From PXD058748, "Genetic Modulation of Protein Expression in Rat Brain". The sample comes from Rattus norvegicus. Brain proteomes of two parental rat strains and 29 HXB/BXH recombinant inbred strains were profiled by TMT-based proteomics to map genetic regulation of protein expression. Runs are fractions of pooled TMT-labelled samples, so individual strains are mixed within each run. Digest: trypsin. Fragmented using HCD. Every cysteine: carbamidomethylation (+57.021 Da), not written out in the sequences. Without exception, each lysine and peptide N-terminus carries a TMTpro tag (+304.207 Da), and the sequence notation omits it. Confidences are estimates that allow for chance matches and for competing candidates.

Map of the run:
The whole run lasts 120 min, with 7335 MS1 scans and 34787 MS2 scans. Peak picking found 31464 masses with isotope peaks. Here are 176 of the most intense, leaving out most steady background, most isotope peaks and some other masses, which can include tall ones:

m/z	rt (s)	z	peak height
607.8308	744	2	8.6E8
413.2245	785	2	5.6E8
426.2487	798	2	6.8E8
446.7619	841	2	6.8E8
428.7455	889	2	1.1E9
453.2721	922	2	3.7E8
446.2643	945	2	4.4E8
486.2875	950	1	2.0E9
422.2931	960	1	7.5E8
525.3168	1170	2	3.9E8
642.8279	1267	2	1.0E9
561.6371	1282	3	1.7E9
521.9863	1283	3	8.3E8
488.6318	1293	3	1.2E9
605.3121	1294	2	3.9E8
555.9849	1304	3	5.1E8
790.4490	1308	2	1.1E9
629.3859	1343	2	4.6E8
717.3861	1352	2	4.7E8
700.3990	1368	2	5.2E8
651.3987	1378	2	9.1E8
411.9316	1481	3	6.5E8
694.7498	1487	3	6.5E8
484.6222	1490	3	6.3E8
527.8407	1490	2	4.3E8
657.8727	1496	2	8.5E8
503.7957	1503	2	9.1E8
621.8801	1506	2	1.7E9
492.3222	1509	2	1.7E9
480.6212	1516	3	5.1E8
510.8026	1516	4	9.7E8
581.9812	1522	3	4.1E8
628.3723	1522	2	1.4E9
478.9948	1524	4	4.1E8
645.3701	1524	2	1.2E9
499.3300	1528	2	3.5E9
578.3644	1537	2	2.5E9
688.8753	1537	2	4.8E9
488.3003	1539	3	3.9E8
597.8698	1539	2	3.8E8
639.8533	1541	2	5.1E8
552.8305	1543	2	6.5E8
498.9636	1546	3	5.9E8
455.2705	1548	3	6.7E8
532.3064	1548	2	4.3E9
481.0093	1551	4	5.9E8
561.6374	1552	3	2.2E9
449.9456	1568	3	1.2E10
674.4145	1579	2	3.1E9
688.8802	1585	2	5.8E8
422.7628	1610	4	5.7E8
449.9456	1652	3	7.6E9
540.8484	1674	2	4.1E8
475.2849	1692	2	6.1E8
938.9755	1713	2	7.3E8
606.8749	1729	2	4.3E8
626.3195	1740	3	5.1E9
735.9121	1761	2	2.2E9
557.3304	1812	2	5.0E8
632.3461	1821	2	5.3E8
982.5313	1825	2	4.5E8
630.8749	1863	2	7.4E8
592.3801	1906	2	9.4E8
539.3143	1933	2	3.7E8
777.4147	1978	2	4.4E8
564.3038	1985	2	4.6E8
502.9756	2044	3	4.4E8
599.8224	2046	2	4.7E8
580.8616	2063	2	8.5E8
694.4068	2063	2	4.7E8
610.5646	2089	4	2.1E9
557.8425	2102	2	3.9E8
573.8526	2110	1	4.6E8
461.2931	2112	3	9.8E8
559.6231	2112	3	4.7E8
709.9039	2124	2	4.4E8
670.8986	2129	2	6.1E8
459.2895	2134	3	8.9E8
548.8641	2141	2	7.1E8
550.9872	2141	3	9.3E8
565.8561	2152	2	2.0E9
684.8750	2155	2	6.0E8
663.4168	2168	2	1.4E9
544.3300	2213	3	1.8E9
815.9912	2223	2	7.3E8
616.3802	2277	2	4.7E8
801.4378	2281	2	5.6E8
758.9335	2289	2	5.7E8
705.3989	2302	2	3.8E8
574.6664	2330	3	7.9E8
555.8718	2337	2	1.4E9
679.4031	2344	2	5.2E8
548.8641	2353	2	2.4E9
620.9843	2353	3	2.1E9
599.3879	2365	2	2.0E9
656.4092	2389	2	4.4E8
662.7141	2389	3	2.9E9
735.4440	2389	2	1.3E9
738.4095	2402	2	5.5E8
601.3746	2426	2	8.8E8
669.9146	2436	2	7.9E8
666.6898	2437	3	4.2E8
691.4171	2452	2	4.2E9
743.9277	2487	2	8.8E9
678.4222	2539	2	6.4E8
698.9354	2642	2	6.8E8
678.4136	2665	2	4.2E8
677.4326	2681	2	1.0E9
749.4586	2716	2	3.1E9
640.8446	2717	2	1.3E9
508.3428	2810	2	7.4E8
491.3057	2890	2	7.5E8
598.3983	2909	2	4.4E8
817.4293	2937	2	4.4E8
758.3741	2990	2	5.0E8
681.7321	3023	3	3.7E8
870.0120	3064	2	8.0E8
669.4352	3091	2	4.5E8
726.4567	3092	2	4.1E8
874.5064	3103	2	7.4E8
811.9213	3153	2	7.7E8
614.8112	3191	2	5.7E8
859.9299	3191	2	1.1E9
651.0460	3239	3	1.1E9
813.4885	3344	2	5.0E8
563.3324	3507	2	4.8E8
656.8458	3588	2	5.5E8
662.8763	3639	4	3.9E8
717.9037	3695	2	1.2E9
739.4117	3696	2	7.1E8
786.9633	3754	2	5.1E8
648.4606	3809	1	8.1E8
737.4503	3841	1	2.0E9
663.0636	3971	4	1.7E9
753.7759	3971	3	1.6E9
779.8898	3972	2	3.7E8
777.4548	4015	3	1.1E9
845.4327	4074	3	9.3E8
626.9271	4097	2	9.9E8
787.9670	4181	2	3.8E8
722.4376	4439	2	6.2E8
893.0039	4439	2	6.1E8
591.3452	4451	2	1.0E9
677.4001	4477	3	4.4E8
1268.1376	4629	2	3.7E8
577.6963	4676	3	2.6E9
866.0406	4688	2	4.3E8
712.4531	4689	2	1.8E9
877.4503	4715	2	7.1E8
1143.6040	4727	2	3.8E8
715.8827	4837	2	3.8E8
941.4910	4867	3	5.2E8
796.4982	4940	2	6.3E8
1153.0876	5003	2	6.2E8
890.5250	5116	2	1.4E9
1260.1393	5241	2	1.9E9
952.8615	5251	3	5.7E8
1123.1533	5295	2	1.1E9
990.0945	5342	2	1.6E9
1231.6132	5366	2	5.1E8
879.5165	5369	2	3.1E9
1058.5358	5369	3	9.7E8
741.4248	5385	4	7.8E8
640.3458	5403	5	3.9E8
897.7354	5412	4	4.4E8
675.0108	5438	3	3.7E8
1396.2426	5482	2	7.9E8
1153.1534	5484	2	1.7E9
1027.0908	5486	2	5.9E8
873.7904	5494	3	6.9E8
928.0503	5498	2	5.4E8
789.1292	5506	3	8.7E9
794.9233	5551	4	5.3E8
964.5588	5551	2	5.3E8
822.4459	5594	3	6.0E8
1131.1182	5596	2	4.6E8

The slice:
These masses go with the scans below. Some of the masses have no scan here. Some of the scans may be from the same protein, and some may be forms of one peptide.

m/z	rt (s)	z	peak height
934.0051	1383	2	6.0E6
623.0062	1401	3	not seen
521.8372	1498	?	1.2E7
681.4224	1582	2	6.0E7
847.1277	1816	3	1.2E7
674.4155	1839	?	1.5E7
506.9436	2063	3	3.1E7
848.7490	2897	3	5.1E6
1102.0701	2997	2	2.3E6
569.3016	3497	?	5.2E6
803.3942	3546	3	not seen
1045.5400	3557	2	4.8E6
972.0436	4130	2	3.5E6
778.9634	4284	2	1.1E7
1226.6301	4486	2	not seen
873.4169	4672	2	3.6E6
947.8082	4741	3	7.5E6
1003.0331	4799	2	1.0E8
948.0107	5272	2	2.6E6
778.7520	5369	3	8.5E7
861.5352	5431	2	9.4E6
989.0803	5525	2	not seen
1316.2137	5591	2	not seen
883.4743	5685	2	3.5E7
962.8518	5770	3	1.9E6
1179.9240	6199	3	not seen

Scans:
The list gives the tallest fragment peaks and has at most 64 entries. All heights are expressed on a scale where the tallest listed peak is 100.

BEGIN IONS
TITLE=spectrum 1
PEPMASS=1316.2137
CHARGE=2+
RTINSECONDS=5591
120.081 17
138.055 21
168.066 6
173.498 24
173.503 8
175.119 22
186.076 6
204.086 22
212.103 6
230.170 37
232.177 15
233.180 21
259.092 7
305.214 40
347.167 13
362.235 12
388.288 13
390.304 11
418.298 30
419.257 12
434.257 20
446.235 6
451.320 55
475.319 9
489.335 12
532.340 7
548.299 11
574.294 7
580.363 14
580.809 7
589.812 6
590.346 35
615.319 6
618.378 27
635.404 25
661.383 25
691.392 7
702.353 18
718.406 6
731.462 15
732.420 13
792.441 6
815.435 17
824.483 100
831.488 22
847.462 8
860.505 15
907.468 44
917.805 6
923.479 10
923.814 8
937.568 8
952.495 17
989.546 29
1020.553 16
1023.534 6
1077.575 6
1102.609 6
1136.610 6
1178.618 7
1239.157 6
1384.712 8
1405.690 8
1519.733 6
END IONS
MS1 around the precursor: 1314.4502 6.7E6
Candidate: GLDTTDIGTCAITAIPFEK (99%)
From: Bridge-like lipid transfer protein family member 1 (Bltp1, F1LVK0)
Ions assigned:
imm F 120.08
tag ion 305.21
b1 362.24
y1 451.32
b2 475.32
y2 580.36
b3 590.35
b4 691.39
y10-H2O^2 718.41
b5 792.44
y4 824.48
b6 907.47
y5 937.57
b7 1020.55
b8 1077.58
b9 1178.62

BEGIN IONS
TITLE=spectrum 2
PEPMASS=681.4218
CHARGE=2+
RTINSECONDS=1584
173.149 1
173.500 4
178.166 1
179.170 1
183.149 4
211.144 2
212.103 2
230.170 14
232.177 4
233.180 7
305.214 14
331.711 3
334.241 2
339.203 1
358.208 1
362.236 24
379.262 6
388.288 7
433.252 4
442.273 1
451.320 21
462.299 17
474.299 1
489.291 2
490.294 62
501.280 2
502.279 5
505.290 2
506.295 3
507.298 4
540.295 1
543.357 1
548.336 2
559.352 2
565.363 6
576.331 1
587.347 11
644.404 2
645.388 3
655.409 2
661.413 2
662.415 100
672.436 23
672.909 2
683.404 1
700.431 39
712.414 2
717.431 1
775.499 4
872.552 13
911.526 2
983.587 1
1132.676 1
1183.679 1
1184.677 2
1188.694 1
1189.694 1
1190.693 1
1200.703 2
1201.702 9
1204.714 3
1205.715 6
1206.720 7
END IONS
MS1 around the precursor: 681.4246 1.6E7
Candidate: GQPIPNK (90%) or GQPLPNK (10%)
From: Alpha-1-macroglobulin (A1m, Q63041) (or a close relative)
Ions assigned, taking the likeliest candidate:
int PI-CO 183.15
int PI 211.14
int PN 212.10
tag ion 305.21
a1 334.24
int QPI 339.20
b1 362.24
y1 451.32
a2 462.30
b2 490.29
y2-NH3 548.34
a3 559.35
y2 565.36
b3 587.35
y3-H2O 644.40
y3-NH3 645.39
y3 662.42
a4 672.44
precursor-NH3^2 672.91
b4-NH3 683.40
b4 700.43
y4 775.50
y5 872.55
b6 911.53
y6-NH3 983.59

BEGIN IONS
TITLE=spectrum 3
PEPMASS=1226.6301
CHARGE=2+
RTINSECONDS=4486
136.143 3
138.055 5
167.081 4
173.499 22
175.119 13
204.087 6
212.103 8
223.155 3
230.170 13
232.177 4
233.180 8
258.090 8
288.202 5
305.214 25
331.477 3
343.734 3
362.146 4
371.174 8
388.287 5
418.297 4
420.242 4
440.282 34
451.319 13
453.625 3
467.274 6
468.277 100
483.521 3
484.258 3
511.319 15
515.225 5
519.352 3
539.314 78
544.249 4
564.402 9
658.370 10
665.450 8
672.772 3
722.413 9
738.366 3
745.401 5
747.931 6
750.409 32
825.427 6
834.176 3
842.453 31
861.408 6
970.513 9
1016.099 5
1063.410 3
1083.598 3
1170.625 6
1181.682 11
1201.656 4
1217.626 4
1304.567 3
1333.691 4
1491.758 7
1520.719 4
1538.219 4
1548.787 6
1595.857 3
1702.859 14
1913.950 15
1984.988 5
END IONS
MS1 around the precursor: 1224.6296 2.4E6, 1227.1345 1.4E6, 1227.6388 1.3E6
Candidate: YAPNPGGGTYSLQPSPCLLR (99%)
From: Rho GTPase-activating protein 39 (Arhgap39, A6HSD4)
Ions assigned:
y1 175.12
int PN 212.10
int PC 258.09
y2 288.20
tag ion 305.21
int PCL 371.17
a1 440.28
b1 468.28
int PCLL 484.26
a2 511.32
b2 539.31
y5 658.37
a4 722.41
y6 745.40
b4 750.41
y7-NH3 825.43
y7 842.45
y8 970.51
y9 1083.60
y10 1170.63
precursor-H2O^2 1217.63
y11 1333.69
y13 1491.76
y14 1548.79
y16 1702.86
y18 1913.95
y19 1984.99

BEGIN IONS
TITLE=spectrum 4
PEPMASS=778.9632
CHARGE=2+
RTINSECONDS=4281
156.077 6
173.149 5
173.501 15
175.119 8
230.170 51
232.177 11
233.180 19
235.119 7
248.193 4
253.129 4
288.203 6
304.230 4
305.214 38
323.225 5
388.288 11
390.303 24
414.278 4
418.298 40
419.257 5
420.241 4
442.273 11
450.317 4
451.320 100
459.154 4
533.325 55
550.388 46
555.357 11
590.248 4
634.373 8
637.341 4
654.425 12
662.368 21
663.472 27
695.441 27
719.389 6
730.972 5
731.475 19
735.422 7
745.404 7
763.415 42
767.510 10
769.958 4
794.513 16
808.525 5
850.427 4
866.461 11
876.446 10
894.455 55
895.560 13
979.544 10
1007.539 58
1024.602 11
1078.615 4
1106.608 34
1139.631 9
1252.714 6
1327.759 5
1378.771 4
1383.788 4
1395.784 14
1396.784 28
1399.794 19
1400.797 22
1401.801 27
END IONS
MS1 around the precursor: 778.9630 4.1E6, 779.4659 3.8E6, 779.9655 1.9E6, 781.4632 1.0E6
Candidate: LDETMLVK (99%)
From: Neurofibromin (Nf1, P97526)
Ions assigned:
tag ion 305.21
a1 390.30
b1 418.30
y1 451.32
b2 533.33
y2 550.39
a3 634.37
b3 662.37
y3 663.47
a4 735.42
b4-H2O 745.40
b4 763.42
precursor-H2O^2 769.96
y4 794.51
a5 866.46
b5-H2O 876.45
b5 894.46
y5 895.56
a6 979.54
b6 1007.54
y6 1024.60
a7 1078.62
b7 1106.61
y7 1139.63

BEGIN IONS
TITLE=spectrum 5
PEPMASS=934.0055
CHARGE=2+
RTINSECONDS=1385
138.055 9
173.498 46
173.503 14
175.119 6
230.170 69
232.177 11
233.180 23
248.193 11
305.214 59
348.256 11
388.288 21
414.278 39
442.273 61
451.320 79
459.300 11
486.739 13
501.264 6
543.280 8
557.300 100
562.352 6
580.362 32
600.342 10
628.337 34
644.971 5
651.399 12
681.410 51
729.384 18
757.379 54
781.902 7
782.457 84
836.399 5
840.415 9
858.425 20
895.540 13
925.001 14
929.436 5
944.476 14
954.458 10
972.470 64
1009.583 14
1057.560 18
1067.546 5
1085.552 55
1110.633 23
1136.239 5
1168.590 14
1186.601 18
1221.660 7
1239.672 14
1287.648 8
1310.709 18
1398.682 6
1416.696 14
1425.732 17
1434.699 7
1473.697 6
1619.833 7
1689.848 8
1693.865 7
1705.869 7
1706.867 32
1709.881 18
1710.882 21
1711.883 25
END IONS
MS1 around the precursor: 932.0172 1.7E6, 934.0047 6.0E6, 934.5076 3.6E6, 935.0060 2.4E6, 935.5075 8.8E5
Candidate: HDAETNITTEK (99%)
From: Kinesin-like protein KIF1A (Kif1a, F1M4A4)
Ions assigned:
tag ion 305.21
a1 414.28
b1 442.27
y1 451.32
b6^2 486.74
b7^2 543.28
b2 557.30
y2-H2O 562.35
y2 580.36
a3 600.34
b3 628.34
y3 681.41
a4 729.38
b4 757.38
y4 782.46
b5-H2O 840.42
b5 858.43
y5 895.54
precursor-H2O^2 925.00
a6 944.48
b6-H2O 954.46
b6 972.47
y6 1009.58
a7 1057.56
b7-H2O 1067.55
b7 1085.55
y7 1110.63
b8-H2O 1168.59
b8 1186.60
y8-H2O 1221.66
y8 1239.67
b9 1287.65
y9 1310.71
b10-H2O 1398.68
b10 1416.70
y10 1425.73

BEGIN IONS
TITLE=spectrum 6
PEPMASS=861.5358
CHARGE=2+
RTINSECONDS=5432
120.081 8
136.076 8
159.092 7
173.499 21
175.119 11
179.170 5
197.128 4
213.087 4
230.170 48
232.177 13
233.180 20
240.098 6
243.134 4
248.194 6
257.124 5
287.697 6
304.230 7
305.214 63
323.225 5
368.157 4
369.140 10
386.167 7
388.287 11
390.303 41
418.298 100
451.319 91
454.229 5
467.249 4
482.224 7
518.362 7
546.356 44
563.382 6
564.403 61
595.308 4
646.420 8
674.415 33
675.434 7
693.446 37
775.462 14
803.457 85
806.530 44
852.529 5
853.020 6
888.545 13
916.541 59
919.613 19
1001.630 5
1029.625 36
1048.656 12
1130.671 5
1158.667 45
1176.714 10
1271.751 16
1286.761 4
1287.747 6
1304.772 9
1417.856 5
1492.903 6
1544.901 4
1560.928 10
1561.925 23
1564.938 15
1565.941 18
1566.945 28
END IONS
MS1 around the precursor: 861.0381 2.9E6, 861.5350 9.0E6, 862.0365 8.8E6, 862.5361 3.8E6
Candidate: LQQEILELK (99%)
From: Janus kinase and microtubule-interacting protein 1 (Jakmip1, Q3SWS9)
Ions assigned:
int EI 243.13
int QQ 257.12
tag ion 305.21
int QQE-H2O 368.16
int QQE 386.17
a1 390.30
b1 418.30
y1 451.32
a2 518.36
b2 546.36
y2 564.40
a3 646.42
b3 674.42
y3-H2O 675.43
y3 693.45
a4 775.46
b4 803.46
y4 806.53
precursor-H2O^2 852.53
precursor-NH3^2 853.02
a5 888.55
b5 916.54
y5 919.61
a6 1001.63
b6 1029.63
y6 1048.66
a7 1130.67
b7 1158.67
y7 1176.71
b8 1271.75
y8-H2O 1286.76
y8-NH3 1287.75
y8 1304.77

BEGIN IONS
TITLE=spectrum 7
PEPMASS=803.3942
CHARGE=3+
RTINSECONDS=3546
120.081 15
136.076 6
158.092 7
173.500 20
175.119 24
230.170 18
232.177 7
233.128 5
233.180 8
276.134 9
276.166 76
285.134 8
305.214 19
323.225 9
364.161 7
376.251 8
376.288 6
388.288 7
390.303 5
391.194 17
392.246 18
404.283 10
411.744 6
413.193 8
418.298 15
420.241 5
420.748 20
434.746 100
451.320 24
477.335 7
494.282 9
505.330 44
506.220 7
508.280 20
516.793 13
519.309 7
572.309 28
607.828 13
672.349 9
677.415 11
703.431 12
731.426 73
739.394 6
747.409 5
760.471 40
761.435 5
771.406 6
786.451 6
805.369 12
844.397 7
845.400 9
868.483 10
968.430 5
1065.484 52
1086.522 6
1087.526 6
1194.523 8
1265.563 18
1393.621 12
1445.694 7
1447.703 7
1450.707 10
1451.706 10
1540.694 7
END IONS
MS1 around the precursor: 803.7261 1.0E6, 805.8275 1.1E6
Candidate: SLPEHFQAEPYGLEDDTR (99%)
From: Splicing regulator ARVCF (Arvcf, B4F7F3)
Ions assigned:
imm F 120.08
imm Y 136.08
y1-NH3 158.09
y1 175.12
int FQ 276.13
y2 276.17
int HF 285.13
tag ion 305.21
int PEH 364.16
y3 391.19
b1 392.25
int HFQ 413.19
b5^2 434.75
a2 477.34
b2 505.33
y4 506.22
b6^2 508.28
b7^2 572.31
b8^2 607.83
b9^2 672.35
a4 703.43
b4 731.43
y7 805.37
b5 868.48
y8 968.43
y9 1065.48
y10 1194.52
y11 1265.56
y12 1393.62
y13 1540.69

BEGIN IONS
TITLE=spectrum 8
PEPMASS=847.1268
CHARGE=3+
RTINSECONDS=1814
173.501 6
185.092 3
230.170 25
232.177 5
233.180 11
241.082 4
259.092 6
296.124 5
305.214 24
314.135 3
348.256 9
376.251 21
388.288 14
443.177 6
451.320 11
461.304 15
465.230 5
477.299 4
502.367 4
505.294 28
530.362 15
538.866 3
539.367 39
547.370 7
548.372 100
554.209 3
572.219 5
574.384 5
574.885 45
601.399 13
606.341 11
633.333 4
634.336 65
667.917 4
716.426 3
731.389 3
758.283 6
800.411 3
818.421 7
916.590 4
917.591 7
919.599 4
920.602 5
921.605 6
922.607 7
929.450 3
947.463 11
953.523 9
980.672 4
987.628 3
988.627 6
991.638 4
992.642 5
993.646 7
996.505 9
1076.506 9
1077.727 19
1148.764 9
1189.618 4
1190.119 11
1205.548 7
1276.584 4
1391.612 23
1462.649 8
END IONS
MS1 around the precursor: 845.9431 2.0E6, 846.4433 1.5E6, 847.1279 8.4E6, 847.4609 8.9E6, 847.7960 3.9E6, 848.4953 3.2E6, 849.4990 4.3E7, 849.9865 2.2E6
Candidate: AEEPSEEEADAPKPK (99%)
From: Nucleolar RNA helicase 2 (Ddx21, Q3B8Q1)
Ions assigned:
int PS 185.09
int EE-H2O 241.08
int EE 259.09
int EPS-H2O 296.12
tag ion 305.21
int EPS 314.14
a1 348.26
b1 376.25
int EEPS 443.18
y1 451.32
a2 477.30
b2 505.29
y2-H2O 530.36
y4^2 539.37
y2 548.37
int PSEEE 572.22
y5^2 574.89
int APK 601.40
a3 606.34
b3 634.34
y7^2 667.92
int DAPK 716.43
b4 731.39
b5-H2O 800.41
b5 818.42
b6-H2O 929.45
b6 947.46
y12^2 953.52
y3 980.67
b13^2 996.51
b7 1076.51
y4 1077.73
y5 1148.76
b8 1205.55
b9 1276.58
b10 1391.61
b11 1462.65

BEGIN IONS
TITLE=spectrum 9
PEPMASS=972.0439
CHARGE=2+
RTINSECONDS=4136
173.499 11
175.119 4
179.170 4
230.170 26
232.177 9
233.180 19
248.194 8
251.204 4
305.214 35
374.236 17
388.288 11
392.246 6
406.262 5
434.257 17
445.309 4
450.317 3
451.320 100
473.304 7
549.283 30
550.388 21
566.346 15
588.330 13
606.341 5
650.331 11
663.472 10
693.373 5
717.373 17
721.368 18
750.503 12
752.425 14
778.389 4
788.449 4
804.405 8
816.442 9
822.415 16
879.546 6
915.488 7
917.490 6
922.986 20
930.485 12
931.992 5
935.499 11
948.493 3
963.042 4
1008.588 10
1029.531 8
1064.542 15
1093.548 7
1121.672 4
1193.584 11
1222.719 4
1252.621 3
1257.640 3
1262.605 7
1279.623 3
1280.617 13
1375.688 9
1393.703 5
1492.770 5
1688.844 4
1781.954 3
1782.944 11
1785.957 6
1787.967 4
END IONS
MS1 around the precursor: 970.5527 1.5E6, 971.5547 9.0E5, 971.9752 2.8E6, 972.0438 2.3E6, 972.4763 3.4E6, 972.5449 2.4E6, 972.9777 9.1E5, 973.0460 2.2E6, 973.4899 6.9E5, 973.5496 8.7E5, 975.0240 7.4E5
Candidate: EDTATLEESLVK (99%)
From: Sodium/iodide cotransporter (Slc5a5, Q63008)
Ions assigned:
tag ion 305.21
a1 406.26
b1 434.26
y1 451.32
b2 549.28
y2 550.39
b3 650.33
y3 663.47
a4 693.37
b4 721.37
y4 750.50
b5-H2O 804.41
b5 822.42
y5 879.55
b6-H2O 917.49
b6 935.50
precursor-H2O^2 963.04
y6 1008.59
b7 1064.54
y7 1121.67
b8 1193.58
y8 1222.72
a9 1252.62
b9-H2O 1262.61
b9 1280.62
b10-H2O 1375.69
b10 1393.70
b11 1492.77

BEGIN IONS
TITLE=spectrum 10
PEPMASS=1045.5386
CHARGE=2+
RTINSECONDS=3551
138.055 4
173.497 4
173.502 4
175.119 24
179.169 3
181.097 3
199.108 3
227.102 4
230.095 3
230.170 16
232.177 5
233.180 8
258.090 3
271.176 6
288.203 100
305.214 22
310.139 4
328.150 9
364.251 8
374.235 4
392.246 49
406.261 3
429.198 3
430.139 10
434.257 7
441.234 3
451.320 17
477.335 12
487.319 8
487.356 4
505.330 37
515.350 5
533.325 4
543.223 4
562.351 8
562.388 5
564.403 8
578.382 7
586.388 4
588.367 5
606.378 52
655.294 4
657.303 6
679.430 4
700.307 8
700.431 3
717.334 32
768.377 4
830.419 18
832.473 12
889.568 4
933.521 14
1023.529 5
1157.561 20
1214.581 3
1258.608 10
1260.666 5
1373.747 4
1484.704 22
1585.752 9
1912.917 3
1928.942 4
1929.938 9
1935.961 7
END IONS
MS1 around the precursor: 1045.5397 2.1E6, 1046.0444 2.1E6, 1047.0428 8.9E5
Candidate: SITPETPTEIPCGDIR (99%)
From: Sodium-dependent serotonin transporter (Slc6a4, P31652)
Ions assigned:
y1 175.12
int TP-H2O 181.10
int TP 199.11
int PE 227.10
int PC-CO 230.10
int PC 258.09
y2-NH3 271.18
y2 288.20
tag ion 305.21
int TPE-H2O 310.14
int TPE 328.15
a1 364.25
b1 392.25
int TPET 429.20
int PCGD 430.14
int ITPE 441.23
a2 477.34
b2-H2O 487.32
b2 505.33
int PCGDI 543.22
a3 578.38
b3-H2O 588.37
b3 606.38
int PETPTE 655.29
y6-NH3 700.31
y6 717.33
y7 830.42
b5 832.47
b6 933.52
y10 1157.56
y11 1258.61
b9 1260.67
b10 1373.75
y13 1484.70
y14 1585.75

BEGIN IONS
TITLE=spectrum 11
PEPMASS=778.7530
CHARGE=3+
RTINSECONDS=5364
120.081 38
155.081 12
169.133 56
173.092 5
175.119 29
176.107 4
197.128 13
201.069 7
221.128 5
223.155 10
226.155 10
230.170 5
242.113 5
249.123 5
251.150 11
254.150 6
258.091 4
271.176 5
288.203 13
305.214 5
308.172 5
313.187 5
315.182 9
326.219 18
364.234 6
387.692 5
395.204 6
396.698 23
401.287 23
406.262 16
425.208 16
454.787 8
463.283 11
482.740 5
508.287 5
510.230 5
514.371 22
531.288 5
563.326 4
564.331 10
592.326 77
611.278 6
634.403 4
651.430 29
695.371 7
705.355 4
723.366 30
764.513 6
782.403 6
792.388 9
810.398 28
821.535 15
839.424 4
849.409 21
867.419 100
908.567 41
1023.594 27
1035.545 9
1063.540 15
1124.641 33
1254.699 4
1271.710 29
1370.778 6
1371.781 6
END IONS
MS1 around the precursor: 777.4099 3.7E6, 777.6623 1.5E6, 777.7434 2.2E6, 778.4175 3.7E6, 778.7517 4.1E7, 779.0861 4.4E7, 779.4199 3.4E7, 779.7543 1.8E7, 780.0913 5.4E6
Candidate: TGEMSGPVFTDSGIHIILR (99%)
From: Peptidyl-prolyl cis-trans isomerase (Pin1, B0BNL2)
Ions assigned:
imm F 120.08
int GP 155.08
int PV-CO 169.13
y1 175.12
int PV 197.13
int FT-CO 221.13
int IH-CO 223.16
int SGP 242.11
int FT 249.12
int IH 251.15
int GPV 254.15
y2-NH3 271.18
y2 288.20
tag ion 305.21
int GIH 308.17
y5^2 326.22
int IHI 364.23
int SGIH 395.20
y3 401.29
b1 406.26
y8^2 454.79
b2 463.28
y4 514.37
a3 564.33
b3 592.33
y5-NH3 634.40
y5 651.43
a4 695.37
b4-H2O 705.36
b4 723.37
y6 764.51
a5 782.40
b5-H2O 792.39
b5 810.40
y7 821.54
a6 839.42
b6-H2O 849.41
b6 867.42
y8 908.57
y9 1023.59
a8 1035.55
b8 1063.54
y10 1124.64
y11 1271.71
y12 1370.78
y12 M+1 1371.78

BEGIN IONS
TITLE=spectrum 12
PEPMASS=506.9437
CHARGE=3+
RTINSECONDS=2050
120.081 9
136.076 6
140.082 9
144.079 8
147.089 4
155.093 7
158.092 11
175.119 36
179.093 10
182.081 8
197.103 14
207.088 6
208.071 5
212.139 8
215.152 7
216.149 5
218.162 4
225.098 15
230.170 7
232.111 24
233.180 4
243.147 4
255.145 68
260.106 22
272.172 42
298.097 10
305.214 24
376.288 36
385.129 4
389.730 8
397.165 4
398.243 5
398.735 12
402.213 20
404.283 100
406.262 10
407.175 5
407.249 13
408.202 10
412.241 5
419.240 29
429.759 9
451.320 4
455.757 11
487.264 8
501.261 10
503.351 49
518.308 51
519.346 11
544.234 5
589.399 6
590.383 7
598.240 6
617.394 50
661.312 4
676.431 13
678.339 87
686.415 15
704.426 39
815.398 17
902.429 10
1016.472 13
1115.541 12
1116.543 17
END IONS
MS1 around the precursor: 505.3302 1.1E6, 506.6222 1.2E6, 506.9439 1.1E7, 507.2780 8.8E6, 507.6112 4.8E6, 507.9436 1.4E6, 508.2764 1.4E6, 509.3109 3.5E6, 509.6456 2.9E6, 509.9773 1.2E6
Candidate: VVNSHCVFPR (99%)
From: Isoform 4 of Ras/Rap GTPase-activating protein SynGAP (Syngap1, Q9QUH6-4) (or a close relative)
Ions assigned:
imm F 120.08
y1-NH3 158.09
y1 175.12
int SH-CO 197.10
int SH-H2O 207.09
int SH 225.10
int CV-CO 232.11
y2-NH3 255.15
int CV 260.11
y2 272.17
int HC 298.10
tag ion 305.21
a1 376.29
int SHC 385.13
int HCV 397.17
y3-NH3 402.21
b1 404.28
int CVF 407.18
y6^2 408.20
b5-H2O^2 412.24
y3 419.24
b6^2 501.26
b2 503.35
y4 518.31
int HCVF 544.23
a3 589.40
b3 617.39
y5-NH3 661.31
a4 676.43
y5 678.34
b4-H2O 686.42
b4 704.43
y6 815.40
y7 902.43
y8 1016.47
y9 1115.54

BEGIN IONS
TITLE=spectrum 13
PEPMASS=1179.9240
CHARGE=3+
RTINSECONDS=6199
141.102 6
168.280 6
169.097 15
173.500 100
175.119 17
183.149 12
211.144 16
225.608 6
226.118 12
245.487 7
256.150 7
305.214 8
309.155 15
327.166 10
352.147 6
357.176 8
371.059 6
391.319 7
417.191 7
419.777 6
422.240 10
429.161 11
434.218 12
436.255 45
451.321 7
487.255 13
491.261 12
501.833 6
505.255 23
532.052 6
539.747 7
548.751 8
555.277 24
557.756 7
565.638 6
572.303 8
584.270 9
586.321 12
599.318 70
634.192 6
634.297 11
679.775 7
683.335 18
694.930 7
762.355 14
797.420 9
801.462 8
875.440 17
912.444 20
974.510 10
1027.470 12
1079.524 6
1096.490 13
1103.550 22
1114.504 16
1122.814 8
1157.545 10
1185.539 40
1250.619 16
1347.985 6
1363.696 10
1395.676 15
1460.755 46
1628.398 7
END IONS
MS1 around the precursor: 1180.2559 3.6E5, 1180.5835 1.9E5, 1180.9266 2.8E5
Candidate: MYPTDDSAPLPAGTLDQPLFEVIQEAMQR (99%)
From: Glycogen debranching enzyme (Agl, A6HVA9)
Ions assigned:
int AP-CO 141.10
int AP 169.10
y1 175.12
int PL-CO 183.15
int PL 211.14
int QP 226.12
tag ion 305.21
int PAGT 327.17
int LDQ 357.18
y3-NH3 417.19
int PTDD 429.16
y3 434.22
b1 436.26
int PLFE 487.26
y4 505.26
int PAGTLD 555.28
int PLFEV 586.32
b2 599.32
y5 634.30
y6 762.36
b4 797.42
y7 875.44
b5 912.44
y8 974.51
b6 1027.47
b7-H2O 1096.49
y9 1103.55
b7 1114.50
a8 1157.55
b8 1185.54
y10 1250.62
y11 1363.70
b10 1395.68
y12 1460.76

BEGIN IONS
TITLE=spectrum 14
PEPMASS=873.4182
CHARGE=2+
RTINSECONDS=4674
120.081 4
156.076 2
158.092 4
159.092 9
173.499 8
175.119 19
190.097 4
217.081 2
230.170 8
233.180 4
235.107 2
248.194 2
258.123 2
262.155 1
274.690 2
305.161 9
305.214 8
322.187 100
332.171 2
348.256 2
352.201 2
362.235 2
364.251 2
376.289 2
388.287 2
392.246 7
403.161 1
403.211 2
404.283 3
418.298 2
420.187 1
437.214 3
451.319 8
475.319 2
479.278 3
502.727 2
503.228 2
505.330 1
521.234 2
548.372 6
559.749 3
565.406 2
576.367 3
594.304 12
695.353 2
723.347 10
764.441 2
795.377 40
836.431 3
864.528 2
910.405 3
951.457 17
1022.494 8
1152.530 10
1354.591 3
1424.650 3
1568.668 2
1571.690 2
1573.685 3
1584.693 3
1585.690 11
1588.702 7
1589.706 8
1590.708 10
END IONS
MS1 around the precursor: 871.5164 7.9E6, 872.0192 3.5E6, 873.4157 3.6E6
Candidate: SSDELDAWTDFR (99%)
From: Forkhead box O3a (Predicted) (Foxo3, A6K6Z2)
Ions assigned:
imm F 120.08
y1-NH3 158.09
imm W 159.09
y1 175.12
int TD 217.08
int AW 258.12
y2-NH3 305.16
tag ion 305.21
y2 322.19
a1 364.25
b1 392.25
int WTD 403.16
y3-NH3 420.19
y3 437.21
b2 479.28
y4-NH3 521.23
b3 594.30
a4 695.35
b4 723.35
y6 795.38
b5 836.43
y7 910.41
b6 951.46
b7 1022.49
y9 1152.53
y11 1354.59
b10 1424.65

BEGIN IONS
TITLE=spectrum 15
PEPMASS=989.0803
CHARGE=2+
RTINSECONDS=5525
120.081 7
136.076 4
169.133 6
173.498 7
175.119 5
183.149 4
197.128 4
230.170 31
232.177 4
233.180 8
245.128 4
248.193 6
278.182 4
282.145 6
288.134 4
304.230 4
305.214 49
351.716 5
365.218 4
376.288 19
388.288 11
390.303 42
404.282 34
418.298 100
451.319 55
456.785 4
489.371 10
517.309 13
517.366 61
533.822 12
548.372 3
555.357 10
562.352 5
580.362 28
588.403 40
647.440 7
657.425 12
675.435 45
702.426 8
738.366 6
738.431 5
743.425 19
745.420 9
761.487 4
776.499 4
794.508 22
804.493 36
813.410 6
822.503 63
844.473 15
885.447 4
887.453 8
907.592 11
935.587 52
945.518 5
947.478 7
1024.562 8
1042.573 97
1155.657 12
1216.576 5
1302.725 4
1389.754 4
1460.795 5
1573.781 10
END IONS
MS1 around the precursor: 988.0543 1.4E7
Candidate: LVASFIPTTYEK (99%)
From: Sphingomyelin phosphodiesterase 3 (Smpd3, O35049)
Ions assigned:
imm F 120.08
imm Y 136.08
tag ion 305.21
a1 390.30
b1 418.30
y1 451.32
a2 489.37
b2 517.37
y2-H2O 562.35
y2 580.36
b3 588.40
a4 647.44
b4-H2O 657.43
b4 675.44
y3 743.43
a5 794.51
b5-H2O 804.49
b5 822.50
y4 844.47
a6 907.59
b6 935.59
y5 945.52
y6-H2O 1024.56
y6 1042.57
y7 1155.66
y8 1302.73
y9 1389.75
y10 1460.80

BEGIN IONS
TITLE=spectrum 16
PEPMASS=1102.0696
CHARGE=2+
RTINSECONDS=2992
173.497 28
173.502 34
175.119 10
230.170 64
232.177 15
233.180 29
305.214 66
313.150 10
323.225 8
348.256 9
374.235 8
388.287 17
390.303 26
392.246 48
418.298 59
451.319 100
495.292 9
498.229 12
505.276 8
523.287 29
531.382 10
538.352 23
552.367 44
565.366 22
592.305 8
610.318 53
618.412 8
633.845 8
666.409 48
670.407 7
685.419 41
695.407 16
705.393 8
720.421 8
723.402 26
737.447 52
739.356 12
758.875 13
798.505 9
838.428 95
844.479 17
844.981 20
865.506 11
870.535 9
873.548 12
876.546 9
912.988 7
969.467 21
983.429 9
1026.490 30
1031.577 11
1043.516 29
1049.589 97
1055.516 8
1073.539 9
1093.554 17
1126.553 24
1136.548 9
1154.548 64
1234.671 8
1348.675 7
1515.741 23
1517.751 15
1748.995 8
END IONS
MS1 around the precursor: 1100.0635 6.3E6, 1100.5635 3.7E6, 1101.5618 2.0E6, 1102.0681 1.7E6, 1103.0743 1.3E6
Candidate: SMSLDMGQPSQANTK (99%)
From: Neurofibromin (Nf1, P97526)
Ions assigned:
tag ion 305.21
int QPS 313.15
b1 392.25
y1 451.32
a2 495.29
int PSQAN 498.23
b2-H2O 505.28
b2 523.29
y2 552.37
b3-H2O 592.31
b3 610.32
y3 666.41
a4 695.41
b4-H2O 705.39
y4-NH3 720.42
b4 723.40
y4 737.45
b5 838.43
y5 865.51
b6 969.47
b7 1026.49
y7-H2O 1031.58
y7 1049.59
precursor-NH3^2 1093.55
a8 1126.55
b8-H2O 1136.55
b8 1154.55
y9 1234.67
y10-NH3 1348.68

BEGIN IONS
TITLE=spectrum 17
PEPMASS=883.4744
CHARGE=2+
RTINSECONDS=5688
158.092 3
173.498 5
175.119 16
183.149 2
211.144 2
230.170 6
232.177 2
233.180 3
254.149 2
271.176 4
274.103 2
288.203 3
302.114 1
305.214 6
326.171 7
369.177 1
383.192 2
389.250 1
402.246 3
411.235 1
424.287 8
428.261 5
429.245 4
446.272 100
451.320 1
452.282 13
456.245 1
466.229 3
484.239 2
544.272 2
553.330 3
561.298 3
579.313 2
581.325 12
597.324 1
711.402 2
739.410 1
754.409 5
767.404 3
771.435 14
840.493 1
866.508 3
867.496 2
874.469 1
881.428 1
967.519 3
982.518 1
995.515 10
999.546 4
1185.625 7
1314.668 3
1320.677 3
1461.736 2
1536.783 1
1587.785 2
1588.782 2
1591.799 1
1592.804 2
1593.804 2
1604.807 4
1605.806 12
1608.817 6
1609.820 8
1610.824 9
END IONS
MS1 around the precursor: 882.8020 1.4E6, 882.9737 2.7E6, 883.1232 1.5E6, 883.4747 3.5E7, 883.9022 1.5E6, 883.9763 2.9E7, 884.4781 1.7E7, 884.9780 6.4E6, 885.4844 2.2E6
Candidate: FEWDLPLDGTLR (99%)
From: Extended synaptotagmin-1 (Esyt1, Q9Z1X1)
Ions assigned:
y1-NH3 158.09
y1 175.12
int LP-CO 183.15
int LP 211.14
y2-NH3 271.18
int DGT 274.10
y2 288.20
int WD 302.11
tag ion 305.21
int DLP 326.17
int PLDG 383.19
y3 389.25
a1 424.29
y4-H2O 428.26
y4-NH3 429.25
y4 446.27
b1 452.28
int PLDGT 484.24
y5-NH3 544.27
a2 553.33
y5 561.30
b2 581.33
int PLDGTL 597.32
a3 739.41
y7-NH3 754.41
b3 767.40
y7 771.44
y8-H2O 866.51
y8-NH3 867.50
precursor-H2O^2 874.47
a5 967.52
y9-NH3 982.52
b5 995.52
y9 999.55
y10 1185.63
y11 1314.67
b8 1320.68

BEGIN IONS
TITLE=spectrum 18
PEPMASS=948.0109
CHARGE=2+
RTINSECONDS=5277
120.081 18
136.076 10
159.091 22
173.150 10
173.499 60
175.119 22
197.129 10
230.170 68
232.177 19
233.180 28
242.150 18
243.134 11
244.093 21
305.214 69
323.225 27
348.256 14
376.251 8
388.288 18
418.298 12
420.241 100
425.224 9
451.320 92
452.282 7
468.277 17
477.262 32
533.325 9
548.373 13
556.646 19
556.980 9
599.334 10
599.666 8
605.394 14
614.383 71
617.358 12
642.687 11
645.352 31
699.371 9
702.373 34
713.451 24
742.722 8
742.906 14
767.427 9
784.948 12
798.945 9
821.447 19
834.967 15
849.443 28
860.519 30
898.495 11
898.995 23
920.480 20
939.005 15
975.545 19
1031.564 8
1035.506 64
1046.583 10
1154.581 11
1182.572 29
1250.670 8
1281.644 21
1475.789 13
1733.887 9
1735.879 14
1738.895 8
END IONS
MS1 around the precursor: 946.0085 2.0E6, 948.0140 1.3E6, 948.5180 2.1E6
Candidate: DGPAGFADFVYK (99%)
From: Exportin-T (Xpot, A0A8I5ZT11)
Ions assigned:
imm F 120.08
imm Y 136.08
tag ion 305.21
b1 420.24
y1 451.32
b2 477.26
y2 614.38
a4 617.36
b4 645.35
b5 702.37
y3 713.45
a6 821.45
b6 849.44
y4 860.52
b7 920.48
precursor-H2O^2 939.01
y5 975.55
b8 1035.51
y6 1046.58
a9 1154.58
b9 1182.57
y8 1250.67
b10 1281.64
y11 1475.79

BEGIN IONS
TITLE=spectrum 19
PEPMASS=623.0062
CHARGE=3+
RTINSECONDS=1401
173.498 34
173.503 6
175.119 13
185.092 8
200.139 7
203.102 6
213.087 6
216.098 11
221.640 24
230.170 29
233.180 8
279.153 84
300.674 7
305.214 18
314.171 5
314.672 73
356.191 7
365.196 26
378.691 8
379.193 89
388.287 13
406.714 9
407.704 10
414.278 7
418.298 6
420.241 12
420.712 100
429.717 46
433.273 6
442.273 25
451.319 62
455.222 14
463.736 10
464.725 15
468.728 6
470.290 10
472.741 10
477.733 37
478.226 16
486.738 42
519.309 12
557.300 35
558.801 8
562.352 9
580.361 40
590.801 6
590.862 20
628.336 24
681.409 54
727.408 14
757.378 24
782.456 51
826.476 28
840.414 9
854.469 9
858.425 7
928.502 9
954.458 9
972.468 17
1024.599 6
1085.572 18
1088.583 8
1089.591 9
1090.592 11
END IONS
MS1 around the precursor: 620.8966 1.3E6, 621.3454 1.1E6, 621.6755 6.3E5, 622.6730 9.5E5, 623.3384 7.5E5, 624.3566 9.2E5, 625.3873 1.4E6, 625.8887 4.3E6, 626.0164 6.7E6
Same neutral mass as scan 5, in a different charge state and at about the same time. Recurring here: scan 5's b4, b5, b6, b6^2, y1, y2, y3 and y4.
Candidate: HDAETNITTEK (99%)
From: Kinesin-like protein KIF1A (Kif1a, F1M4A4)
Ions assigned:
int TT-H2O 185.09
int TT 203.10
int TN 216.10
b1^2 221.64
b2^2 279.15
tag ion 305.21
b3^2 314.67
b4^2 379.19
a1 414.28
b5-H2O^2 420.71
b5^2 429.72
b1 442.27
y1 451.32
b6-H2O^2 477.73
b6-NH3^2 478.23
b6^2 486.74
b2 557.30
y2-H2O 562.35
y2 580.36
b3 628.34
y3 681.41
b4 757.38
y4 782.46
b5-H2O 840.41
b5 858.43
b6-H2O 954.46
b6 972.47

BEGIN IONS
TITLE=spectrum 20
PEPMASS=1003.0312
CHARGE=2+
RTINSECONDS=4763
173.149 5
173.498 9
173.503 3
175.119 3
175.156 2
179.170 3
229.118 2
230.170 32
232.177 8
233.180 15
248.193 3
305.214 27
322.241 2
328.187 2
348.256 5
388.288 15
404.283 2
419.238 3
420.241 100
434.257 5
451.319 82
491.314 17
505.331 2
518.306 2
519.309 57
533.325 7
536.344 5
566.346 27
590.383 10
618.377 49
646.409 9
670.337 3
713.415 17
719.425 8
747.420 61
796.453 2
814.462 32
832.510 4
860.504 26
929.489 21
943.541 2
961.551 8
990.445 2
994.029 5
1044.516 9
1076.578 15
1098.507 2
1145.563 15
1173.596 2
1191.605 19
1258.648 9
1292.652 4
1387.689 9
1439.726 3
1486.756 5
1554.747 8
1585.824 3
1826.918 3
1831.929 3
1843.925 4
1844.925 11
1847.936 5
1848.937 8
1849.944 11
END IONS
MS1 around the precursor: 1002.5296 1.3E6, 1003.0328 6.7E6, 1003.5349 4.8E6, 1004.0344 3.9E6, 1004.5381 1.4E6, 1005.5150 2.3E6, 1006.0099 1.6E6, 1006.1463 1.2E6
Candidate: DVVELTDDTFDK (99%)
From: Protein disulfide-isomerase A6 (Pdia6, Q63081)
Ions assigned:
int VE 229.12
tag ion 305.21
int VVE 328.19
b1 420.24
y1 451.32
a2 491.31
b2 519.31
y2 566.35
a3 590.38
b3 618.38
y3 713.42
a4 719.43
b4 747.42
y4-H2O 796.45
y4 814.46
a5 832.51
b5 860.50
y5 929.49
b6-H2O 943.54
b6 961.55
precursor-H2O^2 994.03
y6 1044.52
b7 1076.58
y7 1145.56
b8-H2O 1173.60
b8 1191.61
y8 1258.65
b9 1292.65
y9 1387.69
b10 1439.73
y10 1486.76
b11 1554.75
y11 1585.82

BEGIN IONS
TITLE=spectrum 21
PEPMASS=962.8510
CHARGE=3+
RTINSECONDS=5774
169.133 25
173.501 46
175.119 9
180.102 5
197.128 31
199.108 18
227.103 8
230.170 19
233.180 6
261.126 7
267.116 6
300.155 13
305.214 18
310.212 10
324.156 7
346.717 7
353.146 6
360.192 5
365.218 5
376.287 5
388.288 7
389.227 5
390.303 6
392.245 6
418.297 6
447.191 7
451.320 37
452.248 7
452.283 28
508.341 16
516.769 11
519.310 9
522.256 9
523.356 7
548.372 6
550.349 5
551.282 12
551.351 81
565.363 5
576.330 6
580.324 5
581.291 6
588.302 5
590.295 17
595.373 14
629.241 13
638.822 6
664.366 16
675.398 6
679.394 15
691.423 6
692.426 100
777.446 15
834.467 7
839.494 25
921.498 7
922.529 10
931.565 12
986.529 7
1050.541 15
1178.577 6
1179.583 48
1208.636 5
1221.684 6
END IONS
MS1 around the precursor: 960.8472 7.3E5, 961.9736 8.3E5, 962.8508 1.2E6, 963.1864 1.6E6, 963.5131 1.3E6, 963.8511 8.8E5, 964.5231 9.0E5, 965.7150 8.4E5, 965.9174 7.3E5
Candidate: FVPEGSEEPVLLGELM(ox)FPSGK (99%)
From: Isoform L of Band 4.1-like protein 1 (Epb41l1, Q9WTP0-2) (or a close relative)
Ions assigned:
int VP-CO 169.13
int VP 197.13
int PE-CO 199.11
int PE 227.10
int LM(ox) 261.13
int LGE 300.16
tag ion 305.21
int PVL 310.21
y4^2 346.72
int GELM(ox) 447.19
y1 451.32
b1 452.28
y2 508.34
a2 523.36
b2 551.35
y3 595.37
int PEGSEE 629.24
y4-NH3 675.40
y4 692.43
b4 777.45
b5 834.47
y5 839.49
b6 921.50
y6-CH4SO 922.53
y6 986.53
b7 1050.54
b8 1179.58
y9-CH4SO 1221.68

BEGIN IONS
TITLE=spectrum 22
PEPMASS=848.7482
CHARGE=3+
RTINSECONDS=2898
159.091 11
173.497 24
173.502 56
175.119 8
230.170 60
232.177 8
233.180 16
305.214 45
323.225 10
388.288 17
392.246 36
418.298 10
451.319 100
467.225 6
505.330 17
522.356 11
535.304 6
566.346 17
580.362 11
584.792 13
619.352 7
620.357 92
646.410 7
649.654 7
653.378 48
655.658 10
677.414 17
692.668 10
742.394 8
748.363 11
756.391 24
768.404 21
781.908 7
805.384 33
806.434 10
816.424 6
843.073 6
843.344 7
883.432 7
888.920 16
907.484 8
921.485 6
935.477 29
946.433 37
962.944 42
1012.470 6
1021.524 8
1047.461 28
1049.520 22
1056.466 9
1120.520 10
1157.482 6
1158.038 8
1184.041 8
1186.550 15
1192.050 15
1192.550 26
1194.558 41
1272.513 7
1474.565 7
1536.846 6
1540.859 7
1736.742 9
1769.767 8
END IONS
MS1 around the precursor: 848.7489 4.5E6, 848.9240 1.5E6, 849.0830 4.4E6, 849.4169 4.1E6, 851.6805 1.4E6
Candidate: SLDWENPTEREDDSDK (99%)
From: Glycogen debranching enzyme (Agl, A6HVA9)
Ions assigned:
imm W 159.09
tag ion 305.21
b1 392.25
y1 451.32
b2 505.33
y2 566.35
y7^2 584.79
b3 620.36
y3 653.38
y10^2 748.36
y4 768.40
y11^2 805.38
b4 806.43
precursor-NH3^3 843.07
y5 883.43
b12^2 888.92
a5 907.48
b5 935.48
b13^2 946.43
y13^2 962.94
y6 1012.47
a6 1021.52
b15^2 1047.46
b6 1049.52

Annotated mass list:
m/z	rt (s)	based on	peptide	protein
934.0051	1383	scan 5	HDAETNITTEK	Kif1a
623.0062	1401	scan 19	HDAETNITTEK	Kif1a
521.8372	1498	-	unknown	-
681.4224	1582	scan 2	GQPIPNK	A1m (or a close relative)
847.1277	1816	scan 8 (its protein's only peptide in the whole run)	AEEPSEEEADAPKPK	Ddx21 (rests on one peptide)
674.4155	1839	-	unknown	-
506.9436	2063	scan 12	VVNSHCVFPR	Syngap1 (or a close relative)
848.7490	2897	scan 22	SLDWENPTEREDDSDK	Agl
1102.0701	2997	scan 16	SMSLDMGQPSQANTK	Nf1
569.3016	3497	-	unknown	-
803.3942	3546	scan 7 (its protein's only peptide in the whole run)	SLPEHFQAEPYGLEDDTR	Arvcf (rests on one peptide)
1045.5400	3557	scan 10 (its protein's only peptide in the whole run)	SITPETPTEIPCGDIR	Slc6a4 (rests on one peptide)
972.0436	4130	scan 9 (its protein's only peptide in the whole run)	EDTATLEESLVK	Slc5a5 (rests on one peptide)
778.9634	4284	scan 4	LDETMLVK	Nf1
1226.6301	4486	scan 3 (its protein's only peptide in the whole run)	YAPNPGGGTYSLQPSPCLLR	Arhgap39 (rests on one peptide)
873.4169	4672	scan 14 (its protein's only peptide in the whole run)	SSDELDAWTDFR	Foxo3 (rests on one peptide)
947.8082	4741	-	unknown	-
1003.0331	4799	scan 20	DVVELTDDTFDK	Pdia6
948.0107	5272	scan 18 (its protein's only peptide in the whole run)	DGPAGFADFVYK	Xpot (rests on one peptide)
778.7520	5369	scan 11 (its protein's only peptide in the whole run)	TGEMSGPVFTDSGIHIILR	Pin1 (rests on one peptide)
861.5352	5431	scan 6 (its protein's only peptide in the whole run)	LQQEILELK	Jakmip1 (rests on one peptide)
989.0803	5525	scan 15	LVASFIPTTYEK	Smpd3
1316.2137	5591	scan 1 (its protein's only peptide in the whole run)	GLDTTDIGTCAITAIPFEK	Bltp1 (rests on one peptide)
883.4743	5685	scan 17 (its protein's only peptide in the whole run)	FEWDLPLDGTLR	Esyt1 (rests on one peptide)
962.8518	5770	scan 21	FVPEGSEEPVLLGELM(ox)FPSGK	Epb41l1 (or a close relative)
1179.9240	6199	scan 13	MYPTDDSAPLPAGTLDQPLFEVIQEAMQR	Agl

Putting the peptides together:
- Scans 4 and 16: 2 peptides of Neurofibromin (Nf1, P97526). These scans cover residues 104-111 and 2502-2516 of its 2820 residues.
- Scans 13 and 22: 2 peptides of Glycogen debranching enzyme (Agl, A6HVA9). These scans cover residues 64-79 and 1182-1210 of its 1532 residues.